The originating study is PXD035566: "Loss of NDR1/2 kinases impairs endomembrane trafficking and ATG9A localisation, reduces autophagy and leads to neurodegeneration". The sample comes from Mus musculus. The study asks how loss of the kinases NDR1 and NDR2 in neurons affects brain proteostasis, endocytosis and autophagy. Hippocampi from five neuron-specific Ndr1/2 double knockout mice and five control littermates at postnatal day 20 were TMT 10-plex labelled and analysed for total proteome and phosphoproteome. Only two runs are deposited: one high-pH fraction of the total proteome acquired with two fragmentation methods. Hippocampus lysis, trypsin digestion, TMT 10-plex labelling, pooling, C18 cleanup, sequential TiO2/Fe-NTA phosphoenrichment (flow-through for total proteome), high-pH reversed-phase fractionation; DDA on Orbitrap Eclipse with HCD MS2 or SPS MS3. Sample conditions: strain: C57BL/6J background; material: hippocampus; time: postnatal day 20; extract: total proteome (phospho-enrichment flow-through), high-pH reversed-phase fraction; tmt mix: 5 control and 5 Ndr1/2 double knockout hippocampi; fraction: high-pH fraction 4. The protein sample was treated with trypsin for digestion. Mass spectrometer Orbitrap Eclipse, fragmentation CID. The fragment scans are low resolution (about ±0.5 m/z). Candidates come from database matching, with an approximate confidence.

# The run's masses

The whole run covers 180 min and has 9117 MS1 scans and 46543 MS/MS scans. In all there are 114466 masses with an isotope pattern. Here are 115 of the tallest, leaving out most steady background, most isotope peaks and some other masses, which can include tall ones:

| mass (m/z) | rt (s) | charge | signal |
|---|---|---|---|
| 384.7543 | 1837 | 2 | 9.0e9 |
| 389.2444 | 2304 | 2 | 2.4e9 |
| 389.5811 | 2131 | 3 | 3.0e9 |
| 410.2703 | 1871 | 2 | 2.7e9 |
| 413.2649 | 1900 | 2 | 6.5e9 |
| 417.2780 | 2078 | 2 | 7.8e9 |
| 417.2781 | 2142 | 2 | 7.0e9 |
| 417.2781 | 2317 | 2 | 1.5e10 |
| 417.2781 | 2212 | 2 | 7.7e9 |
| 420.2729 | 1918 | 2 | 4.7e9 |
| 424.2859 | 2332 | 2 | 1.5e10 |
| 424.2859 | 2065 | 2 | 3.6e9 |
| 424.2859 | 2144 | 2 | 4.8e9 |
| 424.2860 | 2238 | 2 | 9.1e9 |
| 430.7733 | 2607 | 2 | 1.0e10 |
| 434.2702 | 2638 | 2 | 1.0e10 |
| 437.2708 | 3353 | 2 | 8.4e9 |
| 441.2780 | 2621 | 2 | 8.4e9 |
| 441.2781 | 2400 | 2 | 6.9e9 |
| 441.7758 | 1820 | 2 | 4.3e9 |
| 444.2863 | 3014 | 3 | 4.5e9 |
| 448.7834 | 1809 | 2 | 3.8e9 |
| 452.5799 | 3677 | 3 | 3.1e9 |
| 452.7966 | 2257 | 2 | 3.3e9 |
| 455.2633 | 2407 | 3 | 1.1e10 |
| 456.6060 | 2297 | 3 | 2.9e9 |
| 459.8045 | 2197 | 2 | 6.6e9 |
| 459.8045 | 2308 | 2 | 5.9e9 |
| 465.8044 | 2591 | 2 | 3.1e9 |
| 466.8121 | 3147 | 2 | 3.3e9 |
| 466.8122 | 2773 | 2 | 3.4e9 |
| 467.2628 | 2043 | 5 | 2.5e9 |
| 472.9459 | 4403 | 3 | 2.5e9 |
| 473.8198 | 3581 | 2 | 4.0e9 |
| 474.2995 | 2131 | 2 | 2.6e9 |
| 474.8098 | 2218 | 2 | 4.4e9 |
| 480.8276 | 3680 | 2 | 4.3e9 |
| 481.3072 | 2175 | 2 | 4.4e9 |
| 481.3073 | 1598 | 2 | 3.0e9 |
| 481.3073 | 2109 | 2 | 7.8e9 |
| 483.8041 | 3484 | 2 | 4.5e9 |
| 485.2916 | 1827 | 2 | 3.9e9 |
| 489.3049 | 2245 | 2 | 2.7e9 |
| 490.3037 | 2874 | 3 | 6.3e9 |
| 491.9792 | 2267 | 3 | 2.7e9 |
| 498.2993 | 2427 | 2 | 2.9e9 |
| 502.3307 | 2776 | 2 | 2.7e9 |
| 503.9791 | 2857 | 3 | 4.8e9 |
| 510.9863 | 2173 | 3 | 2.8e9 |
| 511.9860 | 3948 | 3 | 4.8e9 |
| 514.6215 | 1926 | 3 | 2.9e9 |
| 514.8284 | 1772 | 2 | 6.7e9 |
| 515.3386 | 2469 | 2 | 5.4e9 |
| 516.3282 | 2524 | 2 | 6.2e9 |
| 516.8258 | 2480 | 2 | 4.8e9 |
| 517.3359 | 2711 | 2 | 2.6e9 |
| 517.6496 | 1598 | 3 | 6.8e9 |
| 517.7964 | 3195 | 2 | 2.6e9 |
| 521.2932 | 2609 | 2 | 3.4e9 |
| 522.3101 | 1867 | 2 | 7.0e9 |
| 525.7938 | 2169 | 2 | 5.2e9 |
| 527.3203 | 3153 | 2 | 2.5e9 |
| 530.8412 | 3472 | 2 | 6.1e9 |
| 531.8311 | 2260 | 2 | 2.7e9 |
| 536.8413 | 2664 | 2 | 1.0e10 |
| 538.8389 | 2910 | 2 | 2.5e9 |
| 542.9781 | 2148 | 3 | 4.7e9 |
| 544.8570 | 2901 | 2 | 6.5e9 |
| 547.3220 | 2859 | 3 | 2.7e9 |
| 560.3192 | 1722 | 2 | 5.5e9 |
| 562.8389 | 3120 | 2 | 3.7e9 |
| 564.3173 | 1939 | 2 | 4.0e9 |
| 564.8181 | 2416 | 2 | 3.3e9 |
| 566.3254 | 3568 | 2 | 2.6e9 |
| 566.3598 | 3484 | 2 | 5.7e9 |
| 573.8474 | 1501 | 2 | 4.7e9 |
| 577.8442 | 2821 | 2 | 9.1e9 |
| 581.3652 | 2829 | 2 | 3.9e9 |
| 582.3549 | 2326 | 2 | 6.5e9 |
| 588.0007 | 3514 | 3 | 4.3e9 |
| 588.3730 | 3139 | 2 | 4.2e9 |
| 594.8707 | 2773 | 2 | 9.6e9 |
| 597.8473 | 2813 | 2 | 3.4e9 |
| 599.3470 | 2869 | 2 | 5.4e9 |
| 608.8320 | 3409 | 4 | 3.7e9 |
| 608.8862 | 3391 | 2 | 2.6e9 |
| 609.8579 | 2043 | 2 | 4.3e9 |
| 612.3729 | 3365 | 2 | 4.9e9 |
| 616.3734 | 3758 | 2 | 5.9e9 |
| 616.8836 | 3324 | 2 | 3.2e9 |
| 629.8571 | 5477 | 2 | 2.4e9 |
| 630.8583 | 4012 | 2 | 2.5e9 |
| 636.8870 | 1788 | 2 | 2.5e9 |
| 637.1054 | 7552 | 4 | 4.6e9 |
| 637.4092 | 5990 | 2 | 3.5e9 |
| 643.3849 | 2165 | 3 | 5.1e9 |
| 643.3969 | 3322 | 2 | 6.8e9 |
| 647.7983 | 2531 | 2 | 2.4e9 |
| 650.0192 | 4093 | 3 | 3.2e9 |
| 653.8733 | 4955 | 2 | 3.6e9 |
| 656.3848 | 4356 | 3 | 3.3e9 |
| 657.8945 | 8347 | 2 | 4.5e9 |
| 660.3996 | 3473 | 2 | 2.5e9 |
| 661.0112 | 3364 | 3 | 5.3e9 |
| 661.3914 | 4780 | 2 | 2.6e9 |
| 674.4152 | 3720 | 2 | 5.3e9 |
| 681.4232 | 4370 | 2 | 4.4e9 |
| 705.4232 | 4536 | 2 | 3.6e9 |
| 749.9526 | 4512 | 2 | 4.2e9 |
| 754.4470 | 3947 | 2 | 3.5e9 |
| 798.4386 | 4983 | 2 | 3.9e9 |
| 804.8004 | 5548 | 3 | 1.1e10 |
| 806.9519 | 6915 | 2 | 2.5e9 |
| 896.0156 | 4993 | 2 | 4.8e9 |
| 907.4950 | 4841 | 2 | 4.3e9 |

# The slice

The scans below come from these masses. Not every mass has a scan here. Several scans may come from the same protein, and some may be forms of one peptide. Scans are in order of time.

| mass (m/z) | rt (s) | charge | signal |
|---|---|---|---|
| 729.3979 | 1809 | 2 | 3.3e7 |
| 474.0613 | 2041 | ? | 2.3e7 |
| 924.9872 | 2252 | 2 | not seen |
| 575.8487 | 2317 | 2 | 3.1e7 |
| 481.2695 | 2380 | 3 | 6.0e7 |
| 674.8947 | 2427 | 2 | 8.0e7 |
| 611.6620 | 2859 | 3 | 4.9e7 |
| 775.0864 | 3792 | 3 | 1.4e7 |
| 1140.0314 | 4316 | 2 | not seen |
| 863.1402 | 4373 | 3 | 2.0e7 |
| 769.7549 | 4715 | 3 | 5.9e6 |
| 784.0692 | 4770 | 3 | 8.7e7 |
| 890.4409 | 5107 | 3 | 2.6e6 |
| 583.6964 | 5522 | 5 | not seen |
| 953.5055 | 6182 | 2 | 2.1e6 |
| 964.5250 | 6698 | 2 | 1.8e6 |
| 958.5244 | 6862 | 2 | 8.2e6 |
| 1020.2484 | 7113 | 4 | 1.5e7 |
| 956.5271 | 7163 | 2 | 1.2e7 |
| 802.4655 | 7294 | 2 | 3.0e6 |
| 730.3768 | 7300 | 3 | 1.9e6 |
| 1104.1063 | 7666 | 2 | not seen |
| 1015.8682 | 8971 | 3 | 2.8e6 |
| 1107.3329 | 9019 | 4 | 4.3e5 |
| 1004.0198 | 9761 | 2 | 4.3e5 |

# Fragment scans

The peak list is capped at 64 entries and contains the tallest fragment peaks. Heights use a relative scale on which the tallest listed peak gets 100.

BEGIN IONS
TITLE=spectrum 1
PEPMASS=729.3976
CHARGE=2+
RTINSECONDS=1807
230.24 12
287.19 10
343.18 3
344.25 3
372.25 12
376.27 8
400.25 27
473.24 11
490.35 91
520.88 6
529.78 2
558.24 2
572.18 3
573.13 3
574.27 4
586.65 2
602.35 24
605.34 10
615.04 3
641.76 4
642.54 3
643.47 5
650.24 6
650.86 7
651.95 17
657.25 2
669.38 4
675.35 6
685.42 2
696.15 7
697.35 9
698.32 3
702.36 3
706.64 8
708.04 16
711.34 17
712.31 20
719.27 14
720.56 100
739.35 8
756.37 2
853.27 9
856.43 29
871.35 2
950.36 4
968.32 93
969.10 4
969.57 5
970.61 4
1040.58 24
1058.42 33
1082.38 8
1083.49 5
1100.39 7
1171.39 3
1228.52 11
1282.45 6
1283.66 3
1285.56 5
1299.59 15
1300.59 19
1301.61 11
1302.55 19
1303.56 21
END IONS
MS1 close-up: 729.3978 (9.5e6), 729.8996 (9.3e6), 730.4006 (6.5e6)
Best candidate: (+229.16)-GIW(+15.99)HNDNK(+229.16) [favoured]
Ions assigned: b1 = 287.19, a2 = 372.25, y1 = 376.27, b2 = 400.25, y2-NH3 = 473.24, y2 = 490.35, y6^2 = 529.78, a3 = 574.27, b3 = 602.35, y3 = 605.34, y4-NH3 = 702.36, y4 = 719.27, p-H2O^2 = 720.56, b4 = 739.35, y5 = 856.43, b6-H2O = 950.36, b6 = 968.32, y6-H2O = 1040.58, y6 = 1058.42, b7 = 1082.38, b7 13C = 1083.49

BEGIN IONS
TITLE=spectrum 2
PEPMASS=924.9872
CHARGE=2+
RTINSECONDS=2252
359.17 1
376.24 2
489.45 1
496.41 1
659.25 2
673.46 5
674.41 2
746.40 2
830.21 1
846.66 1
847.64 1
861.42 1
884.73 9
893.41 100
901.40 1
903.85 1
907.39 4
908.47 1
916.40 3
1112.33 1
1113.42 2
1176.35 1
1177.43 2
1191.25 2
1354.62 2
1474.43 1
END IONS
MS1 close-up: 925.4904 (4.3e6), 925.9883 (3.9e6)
Best candidate: (+229.16)-EHYGNAM(+15.99)QPSIK(+229.16) [probable]
Ions assigned: y1 = 376.24, y4 = 673.46, y4 13C = 674.41, b6 = 901.40

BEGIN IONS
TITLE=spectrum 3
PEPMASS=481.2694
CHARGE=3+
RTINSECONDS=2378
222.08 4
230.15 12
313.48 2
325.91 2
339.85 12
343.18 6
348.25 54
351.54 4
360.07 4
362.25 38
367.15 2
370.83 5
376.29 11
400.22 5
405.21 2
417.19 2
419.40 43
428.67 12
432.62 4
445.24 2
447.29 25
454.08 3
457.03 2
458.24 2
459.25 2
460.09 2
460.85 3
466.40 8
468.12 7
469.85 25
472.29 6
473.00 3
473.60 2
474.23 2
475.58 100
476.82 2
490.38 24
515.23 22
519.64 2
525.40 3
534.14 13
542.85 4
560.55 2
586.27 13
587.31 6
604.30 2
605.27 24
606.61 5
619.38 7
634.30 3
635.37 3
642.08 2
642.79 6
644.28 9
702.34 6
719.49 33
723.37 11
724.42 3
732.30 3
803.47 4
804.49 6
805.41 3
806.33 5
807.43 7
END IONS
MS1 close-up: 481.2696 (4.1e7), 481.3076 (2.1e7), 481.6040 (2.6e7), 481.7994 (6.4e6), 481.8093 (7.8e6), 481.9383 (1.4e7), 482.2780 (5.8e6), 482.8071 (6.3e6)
Best candidate: (+229.16)-GIWHNDNK(+229.16) [secure]
Ions assigned: y6^3 = 348.25, b4^2 = 362.25, y1 = 376.29, b2 = 400.22, b5^2 = 419.40, y5^2 = 428.67, p-H2O^3 = 475.58, y2 = 490.38, b7^2 = 534.14, b3 = 586.27, y3 = 605.27, y4 = 719.49, b4 = 723.37, b4 13C = 724.42

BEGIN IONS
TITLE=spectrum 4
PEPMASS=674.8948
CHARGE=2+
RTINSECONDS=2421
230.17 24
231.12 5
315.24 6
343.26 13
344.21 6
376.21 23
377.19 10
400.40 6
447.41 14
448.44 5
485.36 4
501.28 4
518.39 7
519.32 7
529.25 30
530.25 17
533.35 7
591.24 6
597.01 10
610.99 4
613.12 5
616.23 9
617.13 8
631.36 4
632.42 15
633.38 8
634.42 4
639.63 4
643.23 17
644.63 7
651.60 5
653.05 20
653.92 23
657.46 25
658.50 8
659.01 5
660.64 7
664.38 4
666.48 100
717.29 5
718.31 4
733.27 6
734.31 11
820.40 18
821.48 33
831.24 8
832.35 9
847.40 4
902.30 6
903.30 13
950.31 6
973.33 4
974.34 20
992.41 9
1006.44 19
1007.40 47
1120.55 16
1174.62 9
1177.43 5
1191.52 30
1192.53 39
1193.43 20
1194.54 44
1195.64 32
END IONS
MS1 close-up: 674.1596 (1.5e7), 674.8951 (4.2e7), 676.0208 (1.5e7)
Best candidate: (+229.16)-LGESTNAAK(+229.16) [secure]
Ions assigned: a1 = 315.24, b1 = 343.26, y1 = 376.21, y2 = 447.41, y2 13C = 448.44, y3 = 518.39, b3 = 529.25, b4 = 616.23, y4 = 632.42, b5 = 717.29, y5 = 733.27, y6 = 820.40, b6 = 831.24, b7 = 902.30, b8 = 973.33, y8 = 1006.44

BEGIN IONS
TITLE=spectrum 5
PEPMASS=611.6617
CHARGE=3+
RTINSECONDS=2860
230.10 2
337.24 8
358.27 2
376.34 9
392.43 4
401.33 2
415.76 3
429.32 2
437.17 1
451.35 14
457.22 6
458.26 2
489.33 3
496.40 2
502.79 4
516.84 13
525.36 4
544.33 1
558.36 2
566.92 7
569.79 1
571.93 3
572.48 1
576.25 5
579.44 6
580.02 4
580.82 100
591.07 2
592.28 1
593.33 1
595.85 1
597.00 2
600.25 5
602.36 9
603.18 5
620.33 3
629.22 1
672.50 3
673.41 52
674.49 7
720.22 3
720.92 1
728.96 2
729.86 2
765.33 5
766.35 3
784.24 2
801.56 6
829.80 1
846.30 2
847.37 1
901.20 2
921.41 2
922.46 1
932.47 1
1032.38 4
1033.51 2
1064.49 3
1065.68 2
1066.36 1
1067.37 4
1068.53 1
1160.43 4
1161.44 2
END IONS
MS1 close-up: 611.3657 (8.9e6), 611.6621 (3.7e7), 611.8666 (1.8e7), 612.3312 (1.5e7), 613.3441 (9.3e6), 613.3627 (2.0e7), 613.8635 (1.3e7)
Relative to scan 2, the neutral mass is about 16.00 Da lighter. Shared peaks include scan 2's b6, y1 and y4.
Best candidate: (+229.16)-EHYGNAMQPSIK(+229.16) [secure]
Ions assigned: y4^2 = 337.24, y1 = 376.34, y5^2 = 401.33, b5^2 = 415.76, b6^2 = 451.35, y2 = 489.33, b7^2 = 516.84, y3 = 576.25, b8^2 = 580.82, b9-H2O^2 = 620.33, y4 = 673.41, y4 13C = 674.49, y5 = 801.56, b6 = 901.20, b7 = 1032.38, b7 13C = 1033.51, b8 = 1160.43, b8 13C = 1161.44

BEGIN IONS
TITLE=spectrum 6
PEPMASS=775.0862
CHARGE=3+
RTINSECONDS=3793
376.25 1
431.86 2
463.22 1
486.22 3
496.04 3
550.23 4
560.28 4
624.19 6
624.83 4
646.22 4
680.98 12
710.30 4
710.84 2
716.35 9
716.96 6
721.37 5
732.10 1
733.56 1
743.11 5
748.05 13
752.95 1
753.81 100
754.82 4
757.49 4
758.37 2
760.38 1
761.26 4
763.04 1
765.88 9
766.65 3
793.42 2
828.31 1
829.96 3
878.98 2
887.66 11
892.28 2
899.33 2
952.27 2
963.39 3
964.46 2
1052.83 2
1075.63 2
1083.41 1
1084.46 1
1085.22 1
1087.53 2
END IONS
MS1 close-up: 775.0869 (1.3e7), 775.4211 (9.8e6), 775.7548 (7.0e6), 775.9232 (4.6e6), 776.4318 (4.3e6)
Best candidate: (+229.16)-K(+229.16)FQQEQLAVQDEM(+15.99)VR [secure]
Ions assigned: b4^2 = 496.04, y4 = 550.23, b5^2 = 560.28, b7^2 = 680.98, b8^2 or b2-H2O = 716.35, b9^2 = 765.88, b10^2 = 829.96, b11^2 = 887.66, y7 = 892.28, b12^2 = 952.27, y8 = 963.39, y8 13C = 964.46

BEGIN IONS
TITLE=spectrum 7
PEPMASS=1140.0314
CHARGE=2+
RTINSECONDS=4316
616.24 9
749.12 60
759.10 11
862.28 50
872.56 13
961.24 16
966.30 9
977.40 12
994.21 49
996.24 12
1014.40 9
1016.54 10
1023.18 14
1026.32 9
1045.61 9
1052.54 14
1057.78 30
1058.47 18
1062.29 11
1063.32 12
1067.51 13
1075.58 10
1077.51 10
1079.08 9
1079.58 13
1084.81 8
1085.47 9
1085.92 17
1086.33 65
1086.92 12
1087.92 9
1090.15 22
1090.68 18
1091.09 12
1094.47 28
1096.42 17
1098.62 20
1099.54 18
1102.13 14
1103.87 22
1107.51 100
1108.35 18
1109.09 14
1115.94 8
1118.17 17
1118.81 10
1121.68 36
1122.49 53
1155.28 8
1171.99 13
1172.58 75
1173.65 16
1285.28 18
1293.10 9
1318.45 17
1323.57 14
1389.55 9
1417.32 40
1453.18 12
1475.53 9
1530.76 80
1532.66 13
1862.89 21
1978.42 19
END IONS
Best candidate: (+229.16)-ATGQC(+57.02)SC(+57.02)LPNVIGQNC(+57.02)DR [probable]
Ions assigned: y6 = 749.12, y7 = 862.28, y8 = 961.24, a7 = 966.30, b7-NH3 = 977.40, b7 = 994.21, y9 = 1075.58, b8-NH3 = 1090.15, b8 = 1107.51, b8 13C = 1108.35, y10-NH3 = 1155.28, y10 = 1172.58, y10 13C = 1173.65, y11 = 1285.28, b10 = 1318.45, b11 = 1417.32, b12 = 1530.76, y13 = 1532.66

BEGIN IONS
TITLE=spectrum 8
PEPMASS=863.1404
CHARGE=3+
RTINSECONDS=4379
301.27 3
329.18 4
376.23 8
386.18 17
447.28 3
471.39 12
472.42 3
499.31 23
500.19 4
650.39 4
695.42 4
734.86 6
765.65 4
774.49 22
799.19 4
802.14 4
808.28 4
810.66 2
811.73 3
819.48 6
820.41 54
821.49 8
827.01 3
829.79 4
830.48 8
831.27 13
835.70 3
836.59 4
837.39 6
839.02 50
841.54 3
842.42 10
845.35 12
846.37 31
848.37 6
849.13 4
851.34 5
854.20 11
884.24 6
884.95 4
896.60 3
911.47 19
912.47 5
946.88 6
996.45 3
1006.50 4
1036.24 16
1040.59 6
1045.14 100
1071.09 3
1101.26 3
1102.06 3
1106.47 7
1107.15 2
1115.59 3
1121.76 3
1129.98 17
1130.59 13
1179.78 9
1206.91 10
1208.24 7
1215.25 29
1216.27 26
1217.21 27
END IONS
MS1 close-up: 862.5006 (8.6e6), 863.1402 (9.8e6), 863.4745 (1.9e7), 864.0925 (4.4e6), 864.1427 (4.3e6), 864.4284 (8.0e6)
Against scan 4, the neutral mass is about 1238.62 Da heavier. The peaks in common include scan 4's y1, y2, y6 and y8.
Best candidate: (+229.16)-VGIPVTDENGTRLGESTNAAK(+229.16) [secure]
Ions assigned: a1 = 301.27, b1 = 329.18, y1 = 376.23, b2 = 386.18, y2 = 447.28, a3 = 471.39, b3 = 499.31, b3 13C = 500.19, b5 = 695.42, y13^2 = 774.49, y6 = 820.41, y6 13C = 821.49, y14^2 = 839.02, y15^2 = 896.60, b7 = 911.47, b7 13C = 912.47, y16^2 = 946.88, y17^2 = 996.45, y8 = 1006.50, b8 = 1040.59, y18^2 = 1045.14, b19^2 = 1071.09, b20^2 = 1106.47, y20^2 = 1129.98

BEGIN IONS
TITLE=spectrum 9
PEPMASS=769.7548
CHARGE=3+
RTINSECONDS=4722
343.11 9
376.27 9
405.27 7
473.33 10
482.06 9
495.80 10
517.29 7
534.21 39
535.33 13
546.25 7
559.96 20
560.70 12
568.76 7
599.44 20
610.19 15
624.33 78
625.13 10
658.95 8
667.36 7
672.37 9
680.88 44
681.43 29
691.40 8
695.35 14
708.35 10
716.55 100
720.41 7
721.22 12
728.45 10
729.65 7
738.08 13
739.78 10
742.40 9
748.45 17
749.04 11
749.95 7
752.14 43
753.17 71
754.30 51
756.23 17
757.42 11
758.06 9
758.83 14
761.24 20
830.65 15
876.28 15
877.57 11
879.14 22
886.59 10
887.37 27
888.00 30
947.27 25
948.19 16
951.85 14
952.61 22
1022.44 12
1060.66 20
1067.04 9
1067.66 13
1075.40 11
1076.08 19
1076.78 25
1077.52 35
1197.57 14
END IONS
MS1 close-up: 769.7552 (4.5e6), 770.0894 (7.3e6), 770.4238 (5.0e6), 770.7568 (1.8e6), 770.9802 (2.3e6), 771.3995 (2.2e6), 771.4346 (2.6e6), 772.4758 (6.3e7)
Compared with scan 6, this peptide measures about 15.99 Da lighter. Recurring here: scan 6's b4^2, b7^2, b11^2 and b12^2. Shifted by that mass: scan 6's y4 to 534.21, y7 to 876.28, y8 to 947.27.
Best candidate: (+229.16)-K(+229.16)FQQEQLAVQDEMVR [secure]
Ions assigned: y3 = 405.27, b4^2 = 495.80, y4-NH3 = 517.29, y4 = 534.21, y4 13C = 535.33, b6^2 = 624.33, b7^2 = 680.88, b8^2 = 716.55, y7 = 876.28, b11^2 = 887.37, y8 = 947.27, y8 13C = 948.19, b12^2 = 951.85, y9 = 1060.66, b14^2 = 1067.04

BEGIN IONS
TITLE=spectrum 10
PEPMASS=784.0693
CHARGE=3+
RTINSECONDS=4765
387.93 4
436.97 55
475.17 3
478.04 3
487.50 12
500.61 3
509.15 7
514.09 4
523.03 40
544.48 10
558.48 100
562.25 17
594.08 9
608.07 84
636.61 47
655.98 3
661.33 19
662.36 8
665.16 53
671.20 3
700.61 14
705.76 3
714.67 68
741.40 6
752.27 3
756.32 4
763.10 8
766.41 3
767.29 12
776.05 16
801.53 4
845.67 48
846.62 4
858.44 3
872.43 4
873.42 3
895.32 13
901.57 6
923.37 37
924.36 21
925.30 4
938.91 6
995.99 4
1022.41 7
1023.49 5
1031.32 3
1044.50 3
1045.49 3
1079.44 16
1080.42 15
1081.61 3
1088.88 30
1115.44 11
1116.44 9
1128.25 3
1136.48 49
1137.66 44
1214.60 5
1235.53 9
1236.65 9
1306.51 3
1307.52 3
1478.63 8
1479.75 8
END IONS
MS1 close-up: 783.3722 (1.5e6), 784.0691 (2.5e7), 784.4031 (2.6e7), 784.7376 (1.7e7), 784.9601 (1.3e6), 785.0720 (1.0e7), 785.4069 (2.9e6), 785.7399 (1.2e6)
Best candidate: (+229.16)-RGTGGVDTAAVGGVFDVSNADR [secure]
Ions assigned: b7^2 = 436.97, y4 = 475.17, b8^2 = 487.50, b9^2 = 523.03, b3 = 544.48, b10^2 = 558.48, y5 = 562.25, b11^2 = 608.07, b12^2 = 636.61, b13-H2O^2 = 655.98, y6 = 661.33, y6 13C = 662.36, b13^2 = 665.16, b14^2 = 714.67, b16^2 = 845.67, b7 = 872.43, b7 13C = 873.42, y8 = 923.37, y8 13C = 924.36, b19^2 = 995.99, y9 = 1022.41, y9 13C = 1023.49, b9 = 1044.50, b9 13C = 1045.49, y10 = 1079.44, b21^2 = 1088.88, b10 = 1115.44, b10 13C = 1116.44, y11 = 1136.48, y11 13C = 1137.66, b11 = 1214.60, y12 = 1235.53, y13 = 1306.51, y13 13C = 1307.52, y15 = 1478.63, y15 13C = 1479.75

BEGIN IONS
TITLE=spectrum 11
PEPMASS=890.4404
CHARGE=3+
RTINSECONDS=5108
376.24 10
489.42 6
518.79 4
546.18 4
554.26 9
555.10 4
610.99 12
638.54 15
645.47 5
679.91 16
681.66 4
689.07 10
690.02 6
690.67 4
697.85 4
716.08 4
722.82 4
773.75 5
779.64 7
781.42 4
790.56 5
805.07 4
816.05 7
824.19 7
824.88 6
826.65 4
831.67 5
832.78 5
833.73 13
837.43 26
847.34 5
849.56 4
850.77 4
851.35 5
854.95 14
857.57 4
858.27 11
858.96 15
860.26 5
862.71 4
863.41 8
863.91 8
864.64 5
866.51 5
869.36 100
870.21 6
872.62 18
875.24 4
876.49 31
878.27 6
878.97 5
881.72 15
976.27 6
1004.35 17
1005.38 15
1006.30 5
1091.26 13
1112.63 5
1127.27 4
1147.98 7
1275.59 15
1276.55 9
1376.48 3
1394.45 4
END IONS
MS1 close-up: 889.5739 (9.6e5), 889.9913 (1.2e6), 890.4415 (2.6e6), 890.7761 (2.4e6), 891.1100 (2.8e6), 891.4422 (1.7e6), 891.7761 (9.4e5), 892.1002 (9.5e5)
Best candidate: (+42.01)-M(+15.99)EVPRLDHALSSPSSPC(+57.02)EEIK(+229.16) [secure]
Ions assigned: y1 = 376.24, y2 = 489.42, b8^2 = 518.79, b9^2 = 554.26, b10^2 = 610.99, y9^2 = 638.54, y10^2 = 681.66, b12^2 = 697.85, b15^2 = 833.73, b16^2 = 881.72, y6 = 1004.35, b19^2 or y7 = 1091.26, y9 = 1275.59, y9 13C = 1276.55, b12 = 1394.45

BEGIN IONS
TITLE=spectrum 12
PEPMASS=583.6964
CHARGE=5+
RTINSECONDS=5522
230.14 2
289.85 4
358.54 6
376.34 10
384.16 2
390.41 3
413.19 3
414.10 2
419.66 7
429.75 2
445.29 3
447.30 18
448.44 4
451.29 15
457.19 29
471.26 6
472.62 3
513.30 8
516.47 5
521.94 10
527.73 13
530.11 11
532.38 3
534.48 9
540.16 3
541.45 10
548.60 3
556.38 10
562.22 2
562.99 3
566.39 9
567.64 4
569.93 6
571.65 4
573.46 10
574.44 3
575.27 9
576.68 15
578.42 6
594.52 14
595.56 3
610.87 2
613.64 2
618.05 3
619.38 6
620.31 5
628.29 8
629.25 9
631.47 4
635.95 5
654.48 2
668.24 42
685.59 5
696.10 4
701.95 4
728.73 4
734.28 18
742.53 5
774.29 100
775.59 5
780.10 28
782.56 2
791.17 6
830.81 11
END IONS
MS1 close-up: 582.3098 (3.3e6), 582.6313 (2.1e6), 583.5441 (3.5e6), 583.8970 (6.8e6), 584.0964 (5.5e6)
Best candidate: (+229.16)-LRFPAEDEFPDLSSHN(+0.98)NHMAK(+229.16) [uncertain] / (+229.16)-LRFPAEDEFPDLSSHNN(+0.98)HMAK(+229.16) [uncertain]
These differ only in where the modification sits.
Ions assigned, assuming the first: y1 = 376.34, y2 = 447.30, y2 13C = 448.44, y10^3 = 457.19, y12^3 = 527.73, b7^2 = 530.11, y7^2 = 541.45, y13^3 = 576.68, y3 = 578.42, b8^2 = 594.52, y9^2 or b3-H2O = 628.29, b9^2 = 668.24, y11^2 = 742.53, b11^2 = 774.29, b18^3 = 780.10, b12^2 = 830.81

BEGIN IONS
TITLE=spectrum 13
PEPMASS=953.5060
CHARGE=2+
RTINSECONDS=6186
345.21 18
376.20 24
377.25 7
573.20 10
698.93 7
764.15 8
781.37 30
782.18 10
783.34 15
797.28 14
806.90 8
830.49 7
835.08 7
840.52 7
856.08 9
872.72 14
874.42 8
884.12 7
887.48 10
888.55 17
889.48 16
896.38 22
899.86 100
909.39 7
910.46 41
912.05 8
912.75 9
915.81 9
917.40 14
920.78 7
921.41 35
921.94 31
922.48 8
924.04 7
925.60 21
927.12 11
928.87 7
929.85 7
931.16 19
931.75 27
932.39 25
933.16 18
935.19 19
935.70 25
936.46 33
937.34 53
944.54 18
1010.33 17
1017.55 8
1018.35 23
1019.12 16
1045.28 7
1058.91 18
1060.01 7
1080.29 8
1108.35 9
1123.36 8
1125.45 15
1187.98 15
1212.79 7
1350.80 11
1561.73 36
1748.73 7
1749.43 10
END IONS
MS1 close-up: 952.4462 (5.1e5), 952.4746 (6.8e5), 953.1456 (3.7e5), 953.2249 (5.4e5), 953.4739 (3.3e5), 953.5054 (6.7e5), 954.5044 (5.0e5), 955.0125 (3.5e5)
Best candidate: (+229.16)-DPNNLLNDW(+3.99)SQK(+229.16) [probable]
Ions assigned: b1 = 345.21, y1 = 376.20, y1 13C = 377.25, y3-H2O = 573.20, y4 = 781.37, y4 13C = 782.18, b5 = 783.34, y5 or b6 = 896.38, p-H2O^2 = 944.54, y6 or b7 = 1010.33, b8 = 1125.45, y9 = 1350.80, y11 = 1561.73

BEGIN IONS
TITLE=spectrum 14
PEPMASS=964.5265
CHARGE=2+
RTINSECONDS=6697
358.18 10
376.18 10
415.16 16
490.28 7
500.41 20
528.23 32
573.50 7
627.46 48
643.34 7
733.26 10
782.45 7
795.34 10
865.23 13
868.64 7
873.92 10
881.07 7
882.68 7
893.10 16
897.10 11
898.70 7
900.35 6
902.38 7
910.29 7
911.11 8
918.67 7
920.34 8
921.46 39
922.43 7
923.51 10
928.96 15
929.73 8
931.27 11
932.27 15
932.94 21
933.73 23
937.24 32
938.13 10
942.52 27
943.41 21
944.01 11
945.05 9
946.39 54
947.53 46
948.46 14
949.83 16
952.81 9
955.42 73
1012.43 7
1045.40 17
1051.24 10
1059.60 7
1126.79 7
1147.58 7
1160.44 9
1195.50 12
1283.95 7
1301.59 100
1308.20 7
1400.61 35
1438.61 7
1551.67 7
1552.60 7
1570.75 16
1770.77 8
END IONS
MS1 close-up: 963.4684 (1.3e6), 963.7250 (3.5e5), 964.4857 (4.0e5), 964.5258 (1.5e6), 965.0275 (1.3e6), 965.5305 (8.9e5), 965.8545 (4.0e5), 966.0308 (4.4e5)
Best candidate: (+229.16)-QGIVPAGLTENELW(+15.99)R [favoured]
Ions assigned: b1 = 358.18, b2 = 415.16, y3 = 490.28, a3 = 500.41, b3 = 528.23, b4 = 627.46, y5 = 733.26, b6 = 795.34, y7-NH3 = 946.39, p-H2O^2 = 955.42, b10 = 1195.50, y11 = 1301.59, y12 = 1400.61, b12 = 1438.61, b13 = 1551.67, b13 13C = 1552.60, y14 = 1570.75

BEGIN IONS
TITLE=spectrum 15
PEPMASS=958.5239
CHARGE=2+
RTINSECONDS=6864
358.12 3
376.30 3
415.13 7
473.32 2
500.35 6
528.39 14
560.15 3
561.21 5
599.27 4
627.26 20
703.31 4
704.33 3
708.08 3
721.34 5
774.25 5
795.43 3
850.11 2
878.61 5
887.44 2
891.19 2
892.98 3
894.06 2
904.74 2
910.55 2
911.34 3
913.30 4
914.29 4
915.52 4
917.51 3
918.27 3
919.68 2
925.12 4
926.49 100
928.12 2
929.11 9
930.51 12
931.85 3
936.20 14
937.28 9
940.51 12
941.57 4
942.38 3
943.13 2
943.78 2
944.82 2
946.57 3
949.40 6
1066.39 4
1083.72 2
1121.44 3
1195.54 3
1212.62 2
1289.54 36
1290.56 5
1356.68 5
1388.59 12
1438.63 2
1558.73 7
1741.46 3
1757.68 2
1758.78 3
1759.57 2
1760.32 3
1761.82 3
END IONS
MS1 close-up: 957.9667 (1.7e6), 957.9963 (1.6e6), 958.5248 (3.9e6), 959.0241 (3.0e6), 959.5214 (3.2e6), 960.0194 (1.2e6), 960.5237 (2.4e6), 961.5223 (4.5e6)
Best candidate: (+229.16)-QGIVPAGLTENELW(+3.99)R [probable]
Ions assigned: b1 = 358.12, b2 = 415.13, a3 = 500.35, b3 = 528.39, y9^2 = 561.21, a4 = 599.27, b4 = 627.26, y5-H2O = 703.31, y5 = 721.34, b6 = 795.43, p-H2O^2 = 949.40, y9 = 1121.44, b10 = 1195.54, y11 = 1289.54, y11 13C = 1290.56, y12 = 1388.59, b12 = 1438.63, y14 = 1558.73

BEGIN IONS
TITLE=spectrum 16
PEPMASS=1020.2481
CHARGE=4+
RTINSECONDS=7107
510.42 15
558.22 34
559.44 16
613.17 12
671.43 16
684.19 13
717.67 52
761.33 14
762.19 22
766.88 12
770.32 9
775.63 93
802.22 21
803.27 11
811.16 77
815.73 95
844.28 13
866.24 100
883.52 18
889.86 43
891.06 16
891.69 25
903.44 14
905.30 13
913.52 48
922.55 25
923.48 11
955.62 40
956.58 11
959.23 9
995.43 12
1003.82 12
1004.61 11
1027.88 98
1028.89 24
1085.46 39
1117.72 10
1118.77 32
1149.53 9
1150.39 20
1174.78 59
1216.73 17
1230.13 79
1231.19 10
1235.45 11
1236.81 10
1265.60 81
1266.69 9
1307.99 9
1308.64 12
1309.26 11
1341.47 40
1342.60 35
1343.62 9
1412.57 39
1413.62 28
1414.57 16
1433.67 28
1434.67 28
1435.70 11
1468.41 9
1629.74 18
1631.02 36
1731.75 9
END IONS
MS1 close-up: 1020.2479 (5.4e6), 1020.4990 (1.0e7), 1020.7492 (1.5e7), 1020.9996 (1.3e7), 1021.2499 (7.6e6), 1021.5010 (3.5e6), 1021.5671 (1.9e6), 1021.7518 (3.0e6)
Best candidate: (+229.16)-AAADLMTYC(+57.02)DAHAC(+57.02)EDPLITPVPTSENPFREK(+229.16) [secure]
Ions assigned: y6^2 = 510.42, b4 = 558.22, b5 or b10^2 = 671.43, y18^3 or y11^2 = 766.88, b12^2 = 775.63, b6 = 802.22, b6 13C = 803.27, b13^2 = 811.16, y13^2 = 866.24, y21^3 = 889.86, b7 = 903.44, y5 = 905.30, y14^2 = 922.55, b15^2 = 955.62, b16-H2O^2 = 1003.82, y16^2 = 1027.88, y17^2 = 1085.46, b18^2 = 1117.72, y18^2 = 1149.53, b19^2 = 1174.78, y19^2 = 1230.13, y8 = 1235.45, y20^2 = 1265.60, b10 = 1341.47, b10 13C = 1342.60, b11 = 1412.57, b11 13C = 1413.62, y10 = 1433.67, y10 13C = 1434.67, y12 = 1629.74

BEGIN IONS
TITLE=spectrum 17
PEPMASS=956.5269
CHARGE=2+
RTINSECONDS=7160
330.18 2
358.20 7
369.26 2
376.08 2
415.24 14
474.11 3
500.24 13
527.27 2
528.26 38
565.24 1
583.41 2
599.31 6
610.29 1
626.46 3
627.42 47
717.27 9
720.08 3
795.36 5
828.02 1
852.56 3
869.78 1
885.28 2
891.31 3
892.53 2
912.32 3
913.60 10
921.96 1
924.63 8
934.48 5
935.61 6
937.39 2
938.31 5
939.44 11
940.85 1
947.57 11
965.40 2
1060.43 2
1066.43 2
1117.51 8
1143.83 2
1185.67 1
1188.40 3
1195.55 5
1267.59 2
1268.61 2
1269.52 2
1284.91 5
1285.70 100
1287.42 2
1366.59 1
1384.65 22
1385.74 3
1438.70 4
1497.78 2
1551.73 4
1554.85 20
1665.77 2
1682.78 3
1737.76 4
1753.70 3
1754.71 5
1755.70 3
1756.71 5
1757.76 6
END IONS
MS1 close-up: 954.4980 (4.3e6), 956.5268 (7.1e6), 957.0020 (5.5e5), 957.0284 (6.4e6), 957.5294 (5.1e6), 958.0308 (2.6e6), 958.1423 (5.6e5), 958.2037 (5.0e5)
Against scan 15, the neutral mass is about 3.99 Da lighter. Shared peaks include that scan's b1, b2, b3, b4, b6, b10 and b12. Moved by the same mass: scan 15's y5 to 717.27, y9 to 1117.51, y11 to 1285.70, y12 to 1384.65, y14 to 1554.85.
Best candidate: (+229.16)-QGIVPAGLTENELWR [secure]
Ions assigned: a1 = 330.18, b1 = 358.20, b2 = 415.24, a3 = 500.24, b3 = 528.26, a4 = 599.31, b4-NH3 = 610.29, b4 = 627.42, y5 = 717.27, b6 = 795.36, b7 = 852.56, b9 = 1066.43, y9 = 1117.51, y10 = 1188.40, b10 = 1195.55, y11-H2O = 1267.59, y11-NH3 = 1268.61, y11-NH3 13C = 1269.52, y11 = 1285.70, y12 = 1384.65, y12 13C = 1385.74, b12 = 1438.70, y13 = 1497.78, b13 = 1551.73, y14 = 1554.85, b14 = 1737.76

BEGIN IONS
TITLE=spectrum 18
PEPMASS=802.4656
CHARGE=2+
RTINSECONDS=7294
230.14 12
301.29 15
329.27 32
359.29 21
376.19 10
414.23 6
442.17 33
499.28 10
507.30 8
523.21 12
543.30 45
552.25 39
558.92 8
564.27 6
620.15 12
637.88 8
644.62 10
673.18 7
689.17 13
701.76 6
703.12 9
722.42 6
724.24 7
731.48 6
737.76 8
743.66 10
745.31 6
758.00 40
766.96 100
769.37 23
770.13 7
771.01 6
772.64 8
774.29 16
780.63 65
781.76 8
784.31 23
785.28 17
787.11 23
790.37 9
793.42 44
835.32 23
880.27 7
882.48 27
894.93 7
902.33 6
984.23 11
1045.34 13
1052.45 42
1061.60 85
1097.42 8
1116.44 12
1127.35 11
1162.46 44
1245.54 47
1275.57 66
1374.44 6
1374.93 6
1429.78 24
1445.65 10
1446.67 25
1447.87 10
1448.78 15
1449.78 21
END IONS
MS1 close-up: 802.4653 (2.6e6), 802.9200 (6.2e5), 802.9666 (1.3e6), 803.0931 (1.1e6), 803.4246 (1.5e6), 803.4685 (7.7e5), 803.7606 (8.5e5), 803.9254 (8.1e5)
Best candidate: (+229.16)-VLTPELYAELRA [secure]
Ions assigned: a1 = 301.29, b1 = 329.27, y3 = 359.29, a2 = 414.23, b2 = 442.17, b3 = 543.30, y6 = 722.42, b11^2 = 758.00, b5 = 769.37, p-H2O^2 = 793.42, y7 = 835.32, b6 = 882.48, b7 = 1045.34, y9 = 1061.60, b8 = 1116.44, y10 = 1162.46, b9 = 1245.54, y11 = 1275.57

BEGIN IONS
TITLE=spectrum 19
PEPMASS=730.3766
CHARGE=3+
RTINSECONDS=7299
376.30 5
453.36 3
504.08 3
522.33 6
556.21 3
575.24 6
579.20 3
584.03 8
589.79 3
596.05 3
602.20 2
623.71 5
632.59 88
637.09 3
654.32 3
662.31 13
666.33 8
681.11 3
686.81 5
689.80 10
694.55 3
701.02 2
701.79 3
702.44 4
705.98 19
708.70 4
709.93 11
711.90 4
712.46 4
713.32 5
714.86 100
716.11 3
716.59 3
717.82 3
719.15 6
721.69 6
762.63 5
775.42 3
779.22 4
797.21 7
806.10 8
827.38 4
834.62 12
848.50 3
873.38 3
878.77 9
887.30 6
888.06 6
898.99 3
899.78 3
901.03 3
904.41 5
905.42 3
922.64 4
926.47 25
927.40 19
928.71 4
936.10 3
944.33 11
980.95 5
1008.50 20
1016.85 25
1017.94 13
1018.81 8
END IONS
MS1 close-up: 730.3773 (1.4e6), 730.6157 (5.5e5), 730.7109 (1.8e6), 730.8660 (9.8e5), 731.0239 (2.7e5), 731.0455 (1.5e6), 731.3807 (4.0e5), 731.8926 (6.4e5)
Best candidate: (+229.16)-YEGGRELNDFISYLQR [secure]
Ions assigned: b2 = 522.33, b9^2 = 632.59, y5 = 666.33, b10^2 = 705.98, y13^2 or b12^2 = 806.10, y14^2 = 834.62, b13-H2O^2 or b13-NH3^2 = 878.77, y7 = 926.47, b14^2 = 944.33, b15^2 = 1008.50

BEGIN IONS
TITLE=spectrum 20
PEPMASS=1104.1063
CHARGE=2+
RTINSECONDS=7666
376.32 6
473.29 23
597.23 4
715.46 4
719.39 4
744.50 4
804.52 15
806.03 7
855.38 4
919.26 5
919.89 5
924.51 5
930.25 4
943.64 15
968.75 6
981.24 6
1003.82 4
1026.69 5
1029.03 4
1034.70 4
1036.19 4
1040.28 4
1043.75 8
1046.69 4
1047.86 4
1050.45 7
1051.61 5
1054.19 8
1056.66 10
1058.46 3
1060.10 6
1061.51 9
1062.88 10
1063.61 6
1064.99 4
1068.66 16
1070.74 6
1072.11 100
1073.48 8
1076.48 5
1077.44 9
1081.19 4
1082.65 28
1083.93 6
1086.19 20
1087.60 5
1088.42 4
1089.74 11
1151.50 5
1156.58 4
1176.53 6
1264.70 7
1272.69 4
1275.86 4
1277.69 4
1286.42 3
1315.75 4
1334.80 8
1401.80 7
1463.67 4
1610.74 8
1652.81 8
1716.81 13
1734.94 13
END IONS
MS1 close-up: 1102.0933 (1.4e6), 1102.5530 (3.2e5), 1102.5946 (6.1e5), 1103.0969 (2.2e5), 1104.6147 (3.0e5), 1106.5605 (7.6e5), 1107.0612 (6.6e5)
Best candidate: (+229.16)-VIIC(+57.02)LDLSEEM(+15.99)SVPK(+229.16) [secure]
Ions assigned: y1 = 376.32, y2 = 473.29, b4 = 715.46, b6 = 943.64, y7-H2O = 1046.69, b7 = 1056.66, y9 = 1264.70, b9 = 1272.69, b10 = 1401.80, y12 = 1652.81, b13-H2O = 1716.81, b13 = 1734.94

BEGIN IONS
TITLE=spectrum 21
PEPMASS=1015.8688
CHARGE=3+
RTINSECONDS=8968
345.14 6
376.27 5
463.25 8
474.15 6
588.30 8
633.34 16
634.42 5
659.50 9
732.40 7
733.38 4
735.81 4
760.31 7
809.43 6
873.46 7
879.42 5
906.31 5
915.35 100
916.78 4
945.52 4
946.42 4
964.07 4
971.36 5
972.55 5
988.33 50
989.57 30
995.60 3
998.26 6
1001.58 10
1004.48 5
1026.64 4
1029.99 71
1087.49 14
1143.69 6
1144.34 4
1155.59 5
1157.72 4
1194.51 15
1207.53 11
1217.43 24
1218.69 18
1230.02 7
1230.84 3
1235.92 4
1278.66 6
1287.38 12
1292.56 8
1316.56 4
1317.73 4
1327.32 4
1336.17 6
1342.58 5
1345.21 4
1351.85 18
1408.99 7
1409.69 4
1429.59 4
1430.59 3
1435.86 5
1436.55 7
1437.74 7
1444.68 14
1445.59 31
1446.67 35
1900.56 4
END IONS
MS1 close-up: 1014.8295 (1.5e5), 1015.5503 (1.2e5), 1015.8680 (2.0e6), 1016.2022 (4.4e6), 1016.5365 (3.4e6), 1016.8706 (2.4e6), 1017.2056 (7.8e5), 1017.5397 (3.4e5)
Best candidate: (+229.16)-DENATLDGGDVLFTGREFFVGLSK(+229.16) [secure]
Ions assigned: b1 = 345.14, y1 = 376.27, y2 = 463.25, b2 = 474.15, b3 = 588.30, y4 = 633.34, y4 13C = 634.42, b4 = 659.50, y5 = 732.40, y5 13C = 733.38, b5 = 760.31, b6 = 873.46, y6 = 879.42, y14^2 = 915.35, b7-NH3 = 971.36, y15^2 = 972.55, b7 = 988.33, y7 = 1026.64, y17^2 = 1029.99, y18^2 = 1087.49, y19^2 = 1143.69, y8 = 1155.59, b19^2 = 1157.72, y20^2 = 1194.51, b20^2 = 1207.53, b10 = 1217.43, b11 = 1316.56, b12 = 1429.59, b12 13C = 1430.59

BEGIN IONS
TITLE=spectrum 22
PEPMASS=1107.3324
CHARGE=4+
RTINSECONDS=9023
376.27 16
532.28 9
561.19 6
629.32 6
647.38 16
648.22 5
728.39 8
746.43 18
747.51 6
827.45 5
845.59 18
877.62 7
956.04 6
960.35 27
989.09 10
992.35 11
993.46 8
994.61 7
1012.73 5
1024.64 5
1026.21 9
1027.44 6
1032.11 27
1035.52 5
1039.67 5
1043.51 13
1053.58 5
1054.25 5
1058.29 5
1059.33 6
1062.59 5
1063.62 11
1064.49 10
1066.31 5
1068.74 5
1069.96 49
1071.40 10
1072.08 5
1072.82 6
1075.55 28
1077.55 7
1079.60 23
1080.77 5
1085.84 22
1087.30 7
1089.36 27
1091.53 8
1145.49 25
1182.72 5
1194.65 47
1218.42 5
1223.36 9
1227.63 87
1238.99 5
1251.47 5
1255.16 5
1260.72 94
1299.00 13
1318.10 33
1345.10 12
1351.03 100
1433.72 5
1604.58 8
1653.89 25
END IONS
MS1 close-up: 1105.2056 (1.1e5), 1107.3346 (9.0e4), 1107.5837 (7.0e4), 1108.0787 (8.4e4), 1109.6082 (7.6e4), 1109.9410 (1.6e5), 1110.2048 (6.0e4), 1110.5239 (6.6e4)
Best candidate: (+229.16)-RGTGGVDTAAVGGVFDVSNADRLGFSEVELVQM(+15.99)VVDGVK(+229.16) selected as M+1 [uncertain] / (+229.16)-RGTGGVDTAAVGGVFDVSN(+0.98)ADRLGFSEVELVQM(+15.99)VVDGVK(+229.16) [outside chance]
Deamidation and a 13C precursor both add about 1 Da.
Ions assigned, assuming the first: y1 = 376.27, y3 = 532.28, y4-H2O = 629.32, y4 = 647.38, y4 13C = 648.22, y5-H2O = 728.39, y5 = 746.43, y5 13C = 747.51, y6-H2O = 827.45, b28^3 = 989.09, b29^3 = 1032.11, b30^3 = 1069.96, y28^3 = 1071.40, b21-H2O^2 = 1079.60, b33^3 = 1194.65, b23^2 = 1223.36, b34^3 = 1227.63, b35^3 = 1260.72, b36^3 = 1299.00, b37^3 = 1318.10, b38^3 = 1351.03

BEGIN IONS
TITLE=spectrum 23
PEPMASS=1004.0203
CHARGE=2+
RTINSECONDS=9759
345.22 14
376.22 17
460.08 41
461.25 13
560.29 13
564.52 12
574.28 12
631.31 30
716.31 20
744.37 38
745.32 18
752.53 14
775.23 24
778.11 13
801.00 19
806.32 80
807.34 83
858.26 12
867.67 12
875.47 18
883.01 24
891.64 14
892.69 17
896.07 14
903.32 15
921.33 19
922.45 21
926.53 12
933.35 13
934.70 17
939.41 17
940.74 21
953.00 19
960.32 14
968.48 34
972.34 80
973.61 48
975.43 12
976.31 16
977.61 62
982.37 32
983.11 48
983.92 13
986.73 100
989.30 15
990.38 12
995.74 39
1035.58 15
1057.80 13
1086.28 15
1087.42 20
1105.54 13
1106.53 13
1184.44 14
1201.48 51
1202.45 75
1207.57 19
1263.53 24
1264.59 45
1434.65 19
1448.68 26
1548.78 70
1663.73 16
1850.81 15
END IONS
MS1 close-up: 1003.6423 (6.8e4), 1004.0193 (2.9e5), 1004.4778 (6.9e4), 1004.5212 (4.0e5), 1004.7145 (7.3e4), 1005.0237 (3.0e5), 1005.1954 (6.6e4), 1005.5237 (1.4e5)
Best candidate: (+229.16)-DDNGIGTAIDFVLSNAR [secure]
Ions assigned: b1 = 345.22, b2 = 460.08, y5 = 560.29, b3 = 574.28, b4 = 631.31, a5 = 716.31, b5 = 744.37, b5 13C = 745.32, y7 = 806.32, y8-H2O = 903.32, y8 = 921.33, p-NH3^2 = 995.74, y10-H2O = 1087.42, y10 = 1105.54, b10-NH3 = 1184.44, b10 = 1201.48, y12 = 1263.53

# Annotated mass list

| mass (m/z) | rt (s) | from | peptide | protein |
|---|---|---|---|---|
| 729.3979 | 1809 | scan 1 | (+229.16)-GIW(+15.99)HNDNK(+229.16) (uncertain) | Ckb (or a close relative), if the peptide is right |
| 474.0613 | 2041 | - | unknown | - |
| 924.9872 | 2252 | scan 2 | (+229.16)-EHYGNAM(+15.99)QPSIK(+229.16) | Phyhipl |
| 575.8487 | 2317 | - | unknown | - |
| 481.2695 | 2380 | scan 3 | (+229.16)-GIWHNDNK(+229.16) | Ckb (or a close relative) |
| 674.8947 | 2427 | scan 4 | (+229.16)-LGESTNAAK(+229.16) | Sfxn1 |
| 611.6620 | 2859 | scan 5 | (+229.16)-EHYGNAMQPSIK(+229.16) | Phyhipl |
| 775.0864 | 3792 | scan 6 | (+229.16)-K(+229.16)FQQEQLAVQDEM(+15.99)VR | Chchd6 |
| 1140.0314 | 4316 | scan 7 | (+229.16)-ATGQC(+57.02)SC(+57.02)LPNVIGQNC(+57.02)DR | Lamb1 |
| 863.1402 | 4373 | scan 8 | (+229.16)-VGIPVTDENGTRLGESTNAAK(+229.16) | Sfxn1 |
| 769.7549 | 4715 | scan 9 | (+229.16)-K(+229.16)FQQEQLAVQDEMVR | Chchd6 |
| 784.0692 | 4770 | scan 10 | (+229.16)-RGTGGVDTAAVGGVFDVSNADR | Ckb |
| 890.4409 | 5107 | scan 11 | (+42.01)-M(+15.99)EVPRLDHALSSPSSPC(+57.02)EEIK(+229.16) | Phyhipl |
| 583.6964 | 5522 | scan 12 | (+229.16)-LRFPAEDEFPDLSSHN(+0.98)NHMAK(+229.16) (site uncertain) | Ckb |
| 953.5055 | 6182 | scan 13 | (+229.16)-DPNNLLNDW(+3.99)SQK(+229.16) | Psmd12 |
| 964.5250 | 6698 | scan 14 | (+229.16)-QGIVPAGLTENELW(+15.99)R (uncertain) | Sfxn1, if the peptide is right |
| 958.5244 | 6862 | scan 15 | (+229.16)-QGIVPAGLTENELW(+3.99)R | Sfxn1 |
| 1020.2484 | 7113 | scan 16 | (+229.16)-AAADLMTYC(+57.02)DAHAC(+57.02)EDPLITPVPTSENPFREK(+229.16) | Gng3 |
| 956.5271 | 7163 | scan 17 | (+229.16)-QGIVPAGLTENELWR | Sfxn1 |
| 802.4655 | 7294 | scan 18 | (+229.16)-VLTPELYAELRA | Ckb |
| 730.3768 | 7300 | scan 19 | (+229.16)-YEGGRELNDFISYLQR | Pdia3 |
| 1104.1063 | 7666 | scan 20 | (+229.16)-VIIC(+57.02)LDLSEEM(+15.99)SVPK(+229.16) | Babam1 |
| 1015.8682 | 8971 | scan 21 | (+229.16)-DENATLDGGDVLFTGREFFVGLSK(+229.16) | Ddah1 |
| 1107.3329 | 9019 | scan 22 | (+229.16)-RGTGGVDTAAVGGVFDVSNADRLGFSEVELVQM(+15.99)VVDGVK(+229.16) selected as M+1 (uncertain) | Ckb |
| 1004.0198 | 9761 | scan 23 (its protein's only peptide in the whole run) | (+229.16)-DDNGIGTAIDFVLSNAR | Mief1 (rests on one peptide) |

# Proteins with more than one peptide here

- Scans 2, 5 and 11: 2 peptides of Phytanoyl-CoA hydroxylase-interacting protein-like (Phyhipl, Q8BGT8). These scans cover residues 1-21 and 199-210 of its 375 residues.
- Scans 3, 10, 12, 18 and 22: 5 peptides of Creatine kinase B-type (Ckb, Q04447). These scans cover residues 12-44, 216-223 and 320-358 of its 381 residues. 1 of the peptides could also come from a close relative. Scan 1 may belong here too.
- Scans 4, 8, 15 and 17: 3 peptides of Sideroflexin-1 (Sfxn1, Q99JR1). These scans cover residues 56-70 and 203-223 of its 322 residues. Scan 14 may belong here too.